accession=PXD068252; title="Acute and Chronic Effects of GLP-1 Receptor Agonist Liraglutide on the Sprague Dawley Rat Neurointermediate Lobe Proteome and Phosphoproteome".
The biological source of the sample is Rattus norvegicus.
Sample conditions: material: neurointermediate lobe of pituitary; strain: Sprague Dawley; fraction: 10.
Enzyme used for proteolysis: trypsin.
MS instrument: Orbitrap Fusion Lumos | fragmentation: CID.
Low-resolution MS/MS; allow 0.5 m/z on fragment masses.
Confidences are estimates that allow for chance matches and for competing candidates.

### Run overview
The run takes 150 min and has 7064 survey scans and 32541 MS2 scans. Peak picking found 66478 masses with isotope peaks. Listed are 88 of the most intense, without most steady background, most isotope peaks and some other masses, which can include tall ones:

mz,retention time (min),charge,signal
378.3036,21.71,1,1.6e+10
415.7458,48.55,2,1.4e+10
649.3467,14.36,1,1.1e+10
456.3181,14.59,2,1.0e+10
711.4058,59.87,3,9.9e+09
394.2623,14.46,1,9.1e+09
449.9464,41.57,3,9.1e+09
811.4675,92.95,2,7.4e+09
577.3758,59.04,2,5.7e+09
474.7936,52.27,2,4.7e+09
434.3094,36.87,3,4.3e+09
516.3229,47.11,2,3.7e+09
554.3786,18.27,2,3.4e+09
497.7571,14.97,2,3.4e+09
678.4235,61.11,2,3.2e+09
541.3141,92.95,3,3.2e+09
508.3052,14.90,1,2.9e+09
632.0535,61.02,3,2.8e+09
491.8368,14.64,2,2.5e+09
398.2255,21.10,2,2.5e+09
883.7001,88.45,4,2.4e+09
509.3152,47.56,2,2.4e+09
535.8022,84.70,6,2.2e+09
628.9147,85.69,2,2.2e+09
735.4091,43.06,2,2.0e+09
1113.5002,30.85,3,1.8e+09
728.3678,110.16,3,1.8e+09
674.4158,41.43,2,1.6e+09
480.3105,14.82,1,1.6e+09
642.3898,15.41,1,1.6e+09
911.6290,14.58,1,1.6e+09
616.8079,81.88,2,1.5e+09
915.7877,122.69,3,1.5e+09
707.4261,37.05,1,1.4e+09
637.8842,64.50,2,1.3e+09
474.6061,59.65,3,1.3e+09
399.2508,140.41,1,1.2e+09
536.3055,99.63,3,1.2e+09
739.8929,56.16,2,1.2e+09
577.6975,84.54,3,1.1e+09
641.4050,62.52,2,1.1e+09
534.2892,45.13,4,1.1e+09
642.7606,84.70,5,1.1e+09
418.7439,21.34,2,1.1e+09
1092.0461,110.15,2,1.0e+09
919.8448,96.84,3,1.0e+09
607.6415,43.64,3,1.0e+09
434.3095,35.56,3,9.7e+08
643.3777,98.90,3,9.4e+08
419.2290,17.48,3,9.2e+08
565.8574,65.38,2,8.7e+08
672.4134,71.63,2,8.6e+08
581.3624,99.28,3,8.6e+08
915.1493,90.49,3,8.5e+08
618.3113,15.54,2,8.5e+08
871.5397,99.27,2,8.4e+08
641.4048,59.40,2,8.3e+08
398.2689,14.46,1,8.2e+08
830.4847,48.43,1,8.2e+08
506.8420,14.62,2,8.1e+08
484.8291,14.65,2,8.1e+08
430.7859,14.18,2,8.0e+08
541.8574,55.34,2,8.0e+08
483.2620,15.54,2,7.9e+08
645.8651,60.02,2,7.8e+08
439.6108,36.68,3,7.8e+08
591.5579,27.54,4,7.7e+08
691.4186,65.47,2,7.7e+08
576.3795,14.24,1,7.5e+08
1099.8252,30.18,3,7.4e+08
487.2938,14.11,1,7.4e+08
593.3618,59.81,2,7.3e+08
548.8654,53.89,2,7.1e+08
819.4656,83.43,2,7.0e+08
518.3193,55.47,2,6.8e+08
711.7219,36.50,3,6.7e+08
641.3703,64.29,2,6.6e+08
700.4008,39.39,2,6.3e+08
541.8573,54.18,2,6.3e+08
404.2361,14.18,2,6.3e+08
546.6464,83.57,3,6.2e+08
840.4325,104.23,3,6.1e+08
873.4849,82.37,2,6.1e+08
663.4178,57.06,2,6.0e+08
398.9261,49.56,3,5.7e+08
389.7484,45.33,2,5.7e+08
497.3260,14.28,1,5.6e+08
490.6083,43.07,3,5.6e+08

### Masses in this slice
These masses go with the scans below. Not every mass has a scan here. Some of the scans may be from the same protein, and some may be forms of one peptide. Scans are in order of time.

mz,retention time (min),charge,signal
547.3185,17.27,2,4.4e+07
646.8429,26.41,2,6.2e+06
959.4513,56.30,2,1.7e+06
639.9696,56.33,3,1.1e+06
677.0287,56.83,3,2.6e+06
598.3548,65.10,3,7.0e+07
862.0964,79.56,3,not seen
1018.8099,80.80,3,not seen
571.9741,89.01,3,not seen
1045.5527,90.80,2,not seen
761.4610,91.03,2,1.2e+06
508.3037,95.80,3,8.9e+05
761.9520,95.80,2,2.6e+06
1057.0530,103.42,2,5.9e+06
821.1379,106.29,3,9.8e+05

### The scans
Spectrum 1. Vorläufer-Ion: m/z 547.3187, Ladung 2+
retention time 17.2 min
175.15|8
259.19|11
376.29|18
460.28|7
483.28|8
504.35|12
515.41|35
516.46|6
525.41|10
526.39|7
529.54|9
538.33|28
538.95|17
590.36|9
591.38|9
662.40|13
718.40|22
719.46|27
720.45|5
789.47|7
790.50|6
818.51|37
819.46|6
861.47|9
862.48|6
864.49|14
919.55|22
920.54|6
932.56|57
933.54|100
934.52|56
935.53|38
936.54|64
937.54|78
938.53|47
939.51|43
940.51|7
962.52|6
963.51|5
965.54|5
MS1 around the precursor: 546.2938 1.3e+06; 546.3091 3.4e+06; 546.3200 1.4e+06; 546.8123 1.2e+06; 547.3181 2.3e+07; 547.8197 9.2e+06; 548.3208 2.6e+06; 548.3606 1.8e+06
Candidate: [+304.2071]-AQSAGVTR
Assignment confidence: 99%
Fragment annotation:
175.15|8 <y1>
259.19|11 <y2-NH3>
376.29|18 <b1>
460.28|7 <n/a>
483.28|8 <n/a>
504.35|12 <b2>
515.41|35 <n/a>
516.46|6 <n/a>
525.41|10 <n/a>
526.39|7 <n/a>
529.54|9 <n/a>
538.33|28 <precursor-H2O 2+>
538.95|17 <n/a>
590.36|9 <y6>
591.38|9 <b3>
662.40|13 <b4>
718.40|22 <y7>
719.46|27 <b5>
720.45|5 <b5 isotope>
789.47|7 <n/a>
790.50|6 <n/a>
818.51|37 <b6>
819.46|6 <b6 isotope>
861.47|9 <n/a>
862.48|6 <n/a>
864.49|14 <n/a>
919.55|22 <b7>
920.54|6 <b7 isotope>
932.56|57 <n/a>
933.54|100 <n/a>
934.52|56 <n/a>
935.53|38 <n/a>
936.54|64 <n/a>
937.54|78 <n/a>
938.53|47 <n/a>
939.51|43 <n/a>
940.51|7 <n/a>
962.52|6 <n/a>
963.51|5 <n/a>
965.54|5 <n/a>

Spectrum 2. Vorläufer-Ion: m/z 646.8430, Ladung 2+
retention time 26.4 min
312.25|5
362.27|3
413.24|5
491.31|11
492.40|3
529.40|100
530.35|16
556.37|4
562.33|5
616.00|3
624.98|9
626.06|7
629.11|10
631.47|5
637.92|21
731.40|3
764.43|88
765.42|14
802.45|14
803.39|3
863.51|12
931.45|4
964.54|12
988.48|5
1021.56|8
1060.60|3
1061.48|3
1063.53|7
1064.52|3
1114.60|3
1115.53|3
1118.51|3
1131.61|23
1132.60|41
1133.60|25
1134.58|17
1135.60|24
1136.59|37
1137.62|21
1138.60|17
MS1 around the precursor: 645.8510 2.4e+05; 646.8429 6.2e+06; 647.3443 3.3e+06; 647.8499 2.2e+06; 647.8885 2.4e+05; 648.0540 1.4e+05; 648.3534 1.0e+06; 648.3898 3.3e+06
Candidate: [+304.2071]-GEASDVTGPR
Assignment confidence: 99%
Fragment annotation:
312.25|5 <y3-NH3>
362.27|3 <b1>
413.24|5 <y4-NH3>
491.31|11 <b2>
492.40|3 <b2 isotope>
529.40|100 <y5>
530.35|16 <y5 isotope>
556.37|4 <n/a>
562.33|5 <b3>
616.00|3 <n/a>
624.98|9 <n/a>
626.06|7 <n/a>
629.11|10 <n/a>
631.47|5 <b4-H2O>
637.92|21 <precursor-H2O 2+>
731.40|3 <y7>
764.43|88 <b5>
765.42|14 <b5 isotope>
802.45|14 <y8>
803.39|3 <y8 isotope>
863.51|12 <b6>
931.45|4 <y9>
964.54|12 <b7>
988.48|5 <n/a>
1021.56|8 <b8>
1060.60|3 <n/a>
1061.48|3 <n/a>
1063.53|7 <n/a>
1064.52|3 <n/a>
1114.60|3 <n/a>
1115.53|3 <n/a>
1118.51|3 <b9>
1131.61|23 <n/a>
1132.60|41 <n/a>
1133.60|25 <n/a>
1134.58|17 <n/a>
1135.60|24 <n/a>
1136.59|37 <n/a>
1137.62|21 <n/a>
1138.60|17 <n/a>

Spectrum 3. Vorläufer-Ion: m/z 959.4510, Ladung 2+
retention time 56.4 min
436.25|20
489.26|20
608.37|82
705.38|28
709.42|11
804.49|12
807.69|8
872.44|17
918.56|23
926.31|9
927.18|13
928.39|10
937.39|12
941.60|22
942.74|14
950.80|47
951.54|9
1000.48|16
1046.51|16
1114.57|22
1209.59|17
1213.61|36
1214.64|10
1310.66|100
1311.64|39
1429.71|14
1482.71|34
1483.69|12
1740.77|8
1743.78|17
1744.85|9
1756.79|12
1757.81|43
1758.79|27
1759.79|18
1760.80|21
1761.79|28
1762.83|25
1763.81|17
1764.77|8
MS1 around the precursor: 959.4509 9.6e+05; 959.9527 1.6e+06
Candidate: [+304.2071]-MGDTYQNVSENAER
Assignment confidence: 99%
Fragment annotation:
436.25|20 <b1>
489.26|20 <y4>
608.37|82 <b3>
705.38|28 <y6>
709.42|11 <b4>
804.49|12 <y7>
807.69|8 <n/a>
872.44|17 <b5>
918.56|23 <y8>
926.31|9 <n/a>
927.18|13 <n/a>
928.39|10 <n/a>
937.39|12 <n/a>
941.60|22 <n/a>
942.74|14 <n/a>
950.80|47 <precursor-H2O 2+>
951.54|9 <n/a>
1000.48|16 <b6>
1046.51|16 <y9>
1114.57|22 <b7>
1209.59|17 <y10>
1213.61|36 <b8>
1214.64|10 <b8 isotope>
1310.66|100 <y11>
1311.64|39 <y11 isotope>
1429.71|14 <b10>
1482.71|34 <y13>
1483.69|12 <y13 isotope>
1740.77|8 <n/a>
1743.78|17 <b13>
1744.85|9 <b13 isotope>
1756.79|12 <n/a>
1757.81|43 <n/a>
1758.79|27 <n/a>
1759.79|18 <n/a>
1760.80|21 <n/a>
1761.79|28 <n/a>
1762.83|25 <n/a>
1763.81|17 <n/a>
1764.77|8 <n/a>

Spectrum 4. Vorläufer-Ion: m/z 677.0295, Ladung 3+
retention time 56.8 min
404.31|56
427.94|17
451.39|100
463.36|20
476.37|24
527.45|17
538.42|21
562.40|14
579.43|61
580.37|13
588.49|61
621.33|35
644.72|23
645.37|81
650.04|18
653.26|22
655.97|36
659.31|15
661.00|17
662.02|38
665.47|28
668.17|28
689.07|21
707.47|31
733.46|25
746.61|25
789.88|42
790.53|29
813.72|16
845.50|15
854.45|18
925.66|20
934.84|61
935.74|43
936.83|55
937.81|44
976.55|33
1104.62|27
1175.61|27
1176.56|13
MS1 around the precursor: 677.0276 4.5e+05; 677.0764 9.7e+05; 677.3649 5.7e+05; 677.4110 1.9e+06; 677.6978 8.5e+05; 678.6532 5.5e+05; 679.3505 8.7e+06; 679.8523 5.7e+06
Candidate: [+304.2071]-VPENTMQAM[+15.9949]QQK[+304.2071]
Assignment confidence: 99%
Fragment annotation:
404.31|56 <b1>
427.94|17 <y4 2+>
451.39|100 <y1>
463.36|20 <y5 2+>
476.37|24 <n/a>
527.45|17 <y6 2+>
538.42|21 <n/a>
562.40|14 <y2-NH3>
579.43|61 <y2>
580.37|13 <y2 isotope>
588.49|61 <b8 2+>
621.33|35 <n/a>
644.72|23 <n/a>
645.37|81 <n/a>
650.04|18 <n/a>
653.26|22 <n/a>
655.97|36 <n/a>
659.31|15 <n/a>
661.00|17 <n/a>
662.02|38 <b9 2+>
665.47|28 <n/a>
668.17|28 <n/a>
689.07|21 <n/a>
707.47|31 <y3>
733.46|25 <n/a>
746.61|25 <n/a>
789.88|42 <b11 2+>
790.53|29 <n/a>
813.72|16 <y11 2+>
845.50|15 <b5>
854.45|18 <y4>
925.66|20 <y5>
934.84|61 <n/a>
935.74|43 <n/a>
936.83|55 <n/a>
937.81|44 <n/a>
976.55|33 <b6>
1104.62|27 <b7>
1175.61|27 <b8>
1176.56|13 <b8 isotope>

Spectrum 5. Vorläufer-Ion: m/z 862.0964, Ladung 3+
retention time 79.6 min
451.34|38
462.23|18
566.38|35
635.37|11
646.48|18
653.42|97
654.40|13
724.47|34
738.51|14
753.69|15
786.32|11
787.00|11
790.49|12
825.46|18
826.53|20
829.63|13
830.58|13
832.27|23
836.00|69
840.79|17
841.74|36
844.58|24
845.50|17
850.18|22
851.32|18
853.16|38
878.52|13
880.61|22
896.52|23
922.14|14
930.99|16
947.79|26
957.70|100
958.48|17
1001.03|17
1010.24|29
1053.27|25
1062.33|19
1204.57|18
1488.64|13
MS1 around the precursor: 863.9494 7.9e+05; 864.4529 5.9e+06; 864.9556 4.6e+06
Candidate: FQDAPSADGESVAGGVTVATASDK[+304.2071]
Assignment confidence: 90%
Fragment annotation:
451.34|38 <y1>
462.23|18 <b4>
566.38|35 <y2>
635.37|11 <y3-H2O>
646.48|18 <n/a>
653.42|97 <y3>
654.40|13 <y3 isotope>
724.47|34 <y4>
738.51|14 <n/a>
753.69|15 <n/a>
786.32|11 <b17-H2O 2+>
787.00|11 <n/a>
790.49|12 <n/a>
825.46|18 <y5>
826.53|20 <n/a>
829.63|13 <n/a>
830.58|13 <n/a>
832.27|23 <b8>
836.00|69 <b18-H2O 2+>
840.79|17 <n/a>
841.74|36 <n/a>
844.58|24 <n/a>
845.50|17 <n/a>
850.18|22 <n/a>
851.32|18 <n/a>
853.16|38 <n/a>
878.52|13 <y6-H2O>
880.61|22 <b19 2+>
896.52|23 <y6>
922.14|14 <b20-H2O 2+>
930.99|16 <b20 2+>
947.79|26 <n/a>
957.70|100 <b21-H2O 2+>
958.48|17 <n/a>
1001.03|17 <b22-H2O 2+>
1010.24|29 <b22 2+>
1053.27|25 <y20-H2O 2+>
1062.33|19 <y20 2+>
1204.57|18 <b12>
1488.64|13 <b16>

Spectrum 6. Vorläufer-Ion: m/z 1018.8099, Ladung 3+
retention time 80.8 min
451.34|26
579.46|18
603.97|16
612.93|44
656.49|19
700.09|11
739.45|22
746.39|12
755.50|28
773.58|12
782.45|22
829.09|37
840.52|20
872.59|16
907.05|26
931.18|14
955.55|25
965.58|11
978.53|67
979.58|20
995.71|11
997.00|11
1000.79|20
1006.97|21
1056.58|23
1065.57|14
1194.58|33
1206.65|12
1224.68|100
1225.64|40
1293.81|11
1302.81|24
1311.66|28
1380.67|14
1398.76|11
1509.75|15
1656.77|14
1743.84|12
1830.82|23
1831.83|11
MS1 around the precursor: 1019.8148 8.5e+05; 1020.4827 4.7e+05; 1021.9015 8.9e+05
Candidate: [+304.2071]-ETC[+57.0215]SPVSEGEEFSSPATN[+0.9840]TC[+57.0215]GAK[+304.2071]
Assignment confidence: 98%
Fragment annotation:
451.34|26 <y1>
579.46|18 <y3>
603.97|16 <n/a>
612.93|44 <y9 2+>
656.49|19 <y10 2+>
700.09|11 <y11 2+>
739.45|22 <y4>
746.39|12 <b11-H2O 2+>
755.50|28 <b11 2+>
773.58|12 <y12 2+>
782.45|22 <b4>
829.09|37 <b12 2+>
840.52|20 <y5>
872.59|16 <b13 2+>
907.05|26 <b14-H2O 2+>
931.18|14 <y15 2+>
955.55|25 <y6>
965.58|11 <n/a>
978.53|67 <b6>
979.58|20 <b6 isotope>
995.71|11 <y16 2+>
997.00|11 <n/a>
1000.79|20 <n/a>
1006.97|21 <n/a>
1056.58|23 <y7>
1065.57|14 <b7>
1194.58|33 <b8>
1206.65|12 <y9-H2O>
1224.68|100 <y9>
1225.64|40 <y9 isotope>
1293.81|11 <b22-H2O 2+ or y10-H2O>
1302.81|24 <b22 2+ or y22-NH3 2+>
1311.66|28 <y10>
1380.67|14 <b10>
1398.76|11 <y11>
1509.75|15 <b11>
1656.77|14 <b12>
1743.84|12 <b13>
1830.82|23 <b14>
1831.83|11 <b14 isotope>

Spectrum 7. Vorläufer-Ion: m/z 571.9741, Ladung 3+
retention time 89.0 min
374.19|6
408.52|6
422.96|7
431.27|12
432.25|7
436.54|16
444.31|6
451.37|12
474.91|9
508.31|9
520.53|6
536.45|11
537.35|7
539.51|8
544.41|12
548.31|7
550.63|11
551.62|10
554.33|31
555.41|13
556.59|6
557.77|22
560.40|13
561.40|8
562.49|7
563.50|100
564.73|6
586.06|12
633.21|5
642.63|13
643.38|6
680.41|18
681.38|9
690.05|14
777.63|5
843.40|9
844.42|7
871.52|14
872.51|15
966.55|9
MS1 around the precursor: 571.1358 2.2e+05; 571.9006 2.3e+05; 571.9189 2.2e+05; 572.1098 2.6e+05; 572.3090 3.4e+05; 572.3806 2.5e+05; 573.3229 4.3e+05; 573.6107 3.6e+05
Candidate: [+304.2071]-FNNYPMVLGAQR
Assignment confidence: 90%
Fragment annotation:
374.19|6 <y3>
408.52|6 <n/a>
422.96|7 <n/a>
431.27|12 <y4>
432.25|7 <n/a>
436.54|16 <y8 2+>
444.31|6 <n/a>
451.37|12 <n/a>
474.91|9 <n/a>
508.31|9 <n/a>
520.53|6 <n/a>
536.45|11 <b6 2+>
537.35|7 <n/a>
539.51|8 <n/a>
544.41|12 <y5>
548.31|7 <b2-H2O>
550.63|11 <n/a>
551.62|10 <n/a>
554.33|31 <n/a>
555.41|13 <n/a>
556.59|6 <n/a>
557.77|22 <n/a>
560.40|13 <n/a>
561.40|8 <n/a>
562.49|7 <n/a>
563.50|100 <n/a>
564.73|6 <n/a>
586.06|12 <b7 2+>
633.21|5 <n/a>
642.63|13 <b8 2+>
643.38|6 <n/a>
680.41|18 <b3>
681.38|9 <b3 isotope>
690.05|14 <n/a>
777.63|5 <n/a>
843.40|9 <b4>
844.42|7 <n/a>
871.52|14 <y8>
872.51|15 <n/a>
966.55|9 <n/a>

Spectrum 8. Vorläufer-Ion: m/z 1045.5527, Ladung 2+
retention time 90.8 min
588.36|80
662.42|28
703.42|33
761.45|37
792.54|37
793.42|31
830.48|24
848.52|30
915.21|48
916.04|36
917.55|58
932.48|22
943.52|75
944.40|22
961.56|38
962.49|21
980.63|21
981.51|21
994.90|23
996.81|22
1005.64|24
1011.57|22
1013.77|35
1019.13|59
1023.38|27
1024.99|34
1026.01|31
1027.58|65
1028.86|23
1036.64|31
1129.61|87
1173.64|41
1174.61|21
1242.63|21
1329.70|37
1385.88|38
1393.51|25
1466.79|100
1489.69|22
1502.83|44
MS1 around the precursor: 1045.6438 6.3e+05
Candidate: [+304.2071]-VEEVSLPDTIN[+0.9840]EGQVR
Assignment confidence: 90%
Fragment annotation:
588.36|80 <y5>
662.42|28 <b3>
703.42|33 <y6>
761.45|37 <b4>
792.54|37 <n/a>
793.42|31 <n/a>
830.48|24 <b5-H2O>
848.52|30 <b5>
915.21|48 <n/a>
916.04|36 <n/a>
917.55|58 <y8>
932.48|22 <n/a>
943.52|75 <b6-H2O>
944.40|22 <b6-H2O isotope>
961.56|38 <b6>
962.49|21 <b6 isotope>
980.63|21 <n/a>
981.51|21 <n/a>
994.90|23 <n/a>
996.81|22 <n/a>
1005.64|24 <n/a>
1011.57|22 <n/a>
1013.77|35 <n/a>
1019.13|59 <n/a>
1023.38|27 <n/a>
1024.99|34 <n/a>
1026.01|31 <n/a>
1027.58|65 <n/a>
1028.86|23 <n/a>
1036.64|31 <precursor-H2O 2+>
1129.61|87 <y10>
1173.64|41 <b8>
1174.61|21 <b8 isotope>
1242.63|21 <y11>
1329.70|37 <y12>
1385.88|38 <n/a>
1393.51|25 <n/a>
1466.79|100 <n/a>
1489.69|22 <n/a>
1502.83|44 <b11>

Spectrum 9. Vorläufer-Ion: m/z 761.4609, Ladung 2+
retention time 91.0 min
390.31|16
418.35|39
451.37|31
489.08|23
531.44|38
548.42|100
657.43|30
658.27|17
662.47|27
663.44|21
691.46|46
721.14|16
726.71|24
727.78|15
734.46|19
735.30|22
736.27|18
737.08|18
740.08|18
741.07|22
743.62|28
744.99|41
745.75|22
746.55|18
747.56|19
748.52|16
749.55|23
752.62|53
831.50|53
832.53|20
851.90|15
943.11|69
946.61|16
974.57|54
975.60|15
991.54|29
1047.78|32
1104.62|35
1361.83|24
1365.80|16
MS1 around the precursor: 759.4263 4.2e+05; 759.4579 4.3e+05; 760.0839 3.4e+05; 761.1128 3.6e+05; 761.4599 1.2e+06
Candidate: [+304.2071]-IIC[+57.0215]PWPK[+304.2071]
Assignment confidence: 99%
Fragment annotation:
390.31|16 <a1>
418.35|39 <b1>
451.37|31 <y1>
489.08|23 <n/a>
531.44|38 <b2>
548.42|100 <y2>
657.43|30 <n/a>
658.27|17 <n/a>
662.47|27 <n/a>
663.44|21 <n/a>
691.46|46 <b3>
721.14|16 <n/a>
726.71|24 <n/a>
727.78|15 <n/a>
734.46|19 <y3>
735.30|22 <n/a>
736.27|18 <n/a>
737.08|18 <n/a>
740.08|18 <n/a>
741.07|22 <n/a>
743.62|28 <n/a>
744.99|41 <n/a>
745.75|22 <n/a>
746.55|18 <n/a>
747.56|19 <n/a>
748.52|16 <n/a>
749.55|23 <n/a>
752.62|53 <precursor-H2O 2+>
831.50|53 <y4>
832.53|20 <y4 isotope>
851.90|15 <n/a>
943.11|69 <n/a>
946.61|16 <a5>
974.57|54 <b5>
975.60|15 <b5 isotope>
991.54|29 <y5>
1047.78|32 <n/a>
1104.62|35 <y6>
1361.83|24 <n/a>
1365.80|16 <n/a>

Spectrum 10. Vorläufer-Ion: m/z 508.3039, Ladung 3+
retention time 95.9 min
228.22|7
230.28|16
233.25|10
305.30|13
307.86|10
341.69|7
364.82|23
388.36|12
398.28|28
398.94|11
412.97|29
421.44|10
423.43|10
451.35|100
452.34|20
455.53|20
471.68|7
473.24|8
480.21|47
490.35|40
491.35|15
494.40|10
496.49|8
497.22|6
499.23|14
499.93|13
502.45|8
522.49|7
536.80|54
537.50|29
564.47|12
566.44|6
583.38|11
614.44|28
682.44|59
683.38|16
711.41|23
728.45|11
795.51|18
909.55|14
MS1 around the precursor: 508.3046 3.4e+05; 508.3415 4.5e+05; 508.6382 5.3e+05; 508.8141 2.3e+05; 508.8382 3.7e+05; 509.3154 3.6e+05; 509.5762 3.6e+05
Candidate: [+304.2071]-FMVLNYK[+304.2071]
Assignment confidence: 99%
Fragment annotation:
228.22|7 <n/a>
230.28|16 <n/a>
233.25|10 <n/a>
305.30|13 <n/a>
307.86|10 <y2 2+>
341.69|7 <b3 2+>
364.82|23 <y3 2+>
388.36|12 <n/a>
398.28|28 <b4 2+>
398.94|11 <n/a>
412.97|29 <n/a>
421.44|10 <y4 2+>
423.43|10 <n/a>
451.35|100 <y1>
452.34|20 <n/a>
455.53|20 <b5 2+>
471.68|7 <n/a>
473.24|8 <n/a>
480.21|47 <n/a>
490.35|40 <n/a>
491.35|15 <n/a>
494.40|10 <n/a>
496.49|8 <n/a>
497.22|6 <n/a>
499.23|14 <n/a>
499.93|13 <n/a>
502.45|8 <precursor-H2O 3+>
522.49|7 <n/a>
536.80|54 <b6 2+ or y6 2+>
537.50|29 <n/a>
564.47|12 <n/a>
566.44|6 <n/a>
583.38|11 <b2>
614.44|28 <y2>
682.44|59 <b3>
683.38|16 <b3 isotope>
711.41|23 <y3-NH3>
728.45|11 <y3>
795.51|18 <b4>
909.55|14 <b5>

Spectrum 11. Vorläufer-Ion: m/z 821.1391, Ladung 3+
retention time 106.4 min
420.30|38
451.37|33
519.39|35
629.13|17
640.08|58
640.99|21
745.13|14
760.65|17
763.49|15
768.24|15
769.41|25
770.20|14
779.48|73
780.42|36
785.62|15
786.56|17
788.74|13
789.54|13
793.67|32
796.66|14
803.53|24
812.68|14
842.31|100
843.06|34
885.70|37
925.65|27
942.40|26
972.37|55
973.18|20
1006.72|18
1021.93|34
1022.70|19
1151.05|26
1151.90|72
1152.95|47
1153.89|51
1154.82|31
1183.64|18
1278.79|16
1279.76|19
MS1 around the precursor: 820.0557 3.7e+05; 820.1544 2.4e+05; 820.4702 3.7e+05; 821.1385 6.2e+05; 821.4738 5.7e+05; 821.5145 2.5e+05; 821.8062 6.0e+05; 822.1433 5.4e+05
Candidate: [+304.2071]-DVPYPPPLPPAVEAIQK[+304.2071] with a sodium ion in place of a proton (+21.982 Da); the site is not settled
Assignment confidence: 90%
Fragment annotation:
420.30|38 <b1>
451.37|33 <y1>
519.39|35 <b2>
629.13|17 <n/a>
640.08|58 <y9 2+>
640.99|21 <n/a>
745.13|14 <y11 2+>
760.65|17 <n/a>
763.49|15 <y4>
768.24|15 <n/a>
769.41|25 <n/a>
770.20|14 <n/a>
779.48|73 <b4>
780.42|36 <b4 isotope>
785.62|15 <n/a>
786.56|17 <n/a>
788.74|13 <n/a>
789.54|13 <n/a>
793.67|32 <y12 2+>
796.66|14 <n/a>
803.53|24 <n/a>
812.68|14 <n/a>
842.31|100 <y13 2+>
843.06|34 <n/a>
885.70|37 <b14 2+>
925.65|27 <n/a>
942.40|26 <b15 2+>
972.37|55 <y15 2+>
973.18|20 <n/a>
1006.72|18 <n/a>
1021.93|34 <y16 2+>
1022.70|19 <n/a>
1151.05|26 <n/a>
1151.90|72 <n/a>
1152.95|47 <n/a>
1153.89|51 <n/a>
1154.82|31 <n/a>
1183.64|18 <b8>
1278.79|16 <y9>
1279.76|19 <n/a>

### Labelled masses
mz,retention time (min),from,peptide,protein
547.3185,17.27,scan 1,[+304.2071]-AQSAGVTR,Cast
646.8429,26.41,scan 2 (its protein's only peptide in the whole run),[+304.2071]-GEASDVTGPR,Slc24a2 (rests on one peptide)
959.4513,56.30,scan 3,[+304.2071]-MGDTYQNVSENAER,Trim21
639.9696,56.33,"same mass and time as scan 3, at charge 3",[+304.2071]-MGDTYQNVSENAER,Trim21
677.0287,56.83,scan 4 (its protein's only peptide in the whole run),[+304.2071]-VPENTMQAM[+15.9949]QQK[+304.2071],Actn1 (rests on one peptide)
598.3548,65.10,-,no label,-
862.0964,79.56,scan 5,FQDAPSADGESVAGGVTVATASDK[+304.2071],Cast
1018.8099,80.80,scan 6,[+304.2071]-ETC[+57.0215]SPVSEGEEFSSPATN[+0.9840]TC[+57.0215]GAK[+304.2071],Slc7a14
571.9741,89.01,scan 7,[+304.2071]-FNNYPMVLGAQR,Trim21
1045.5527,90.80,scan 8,[+304.2071]-VEEVSLPDTIN[+0.9840]EGQVR,Ptgr2
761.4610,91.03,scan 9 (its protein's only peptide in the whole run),[+304.2071]-IIC[+57.0215]PWPK[+304.2071],C4bpa (rests on one peptide)
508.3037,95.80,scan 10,[+304.2071]-FMVLNYK[+304.2071],Ptgr2
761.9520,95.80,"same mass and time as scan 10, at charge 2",[+304.2071]-FMVLNYK[+304.2071],Ptgr2
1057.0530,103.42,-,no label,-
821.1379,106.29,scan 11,[+304.2071]-DVPYPPPLPPAVEAIQK[+304.2071] with a sodium ion in place of a proton (+21.982 Da); the site is not settled,Ptgr2

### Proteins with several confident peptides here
- Scans 1 and 5: 2 peptides of Calpastatin (Cast, P27321). These scans cover residues 138-161 and 299-306 of its 713 residues.
- Scans 3 and 7: 2 peptides of E3 ubiquitin-protein ligase TRIM21 (Trim21, D4ACF2). These scans cover residues 324-349 of its 480 residues.
- Scans 8, 10 and 11: 3 peptides of Prostaglandin reductase 2 (Ptgr2, Q5BK81). These scans cover residues 25-40, 262-278 and 287-293 of its 351 residues.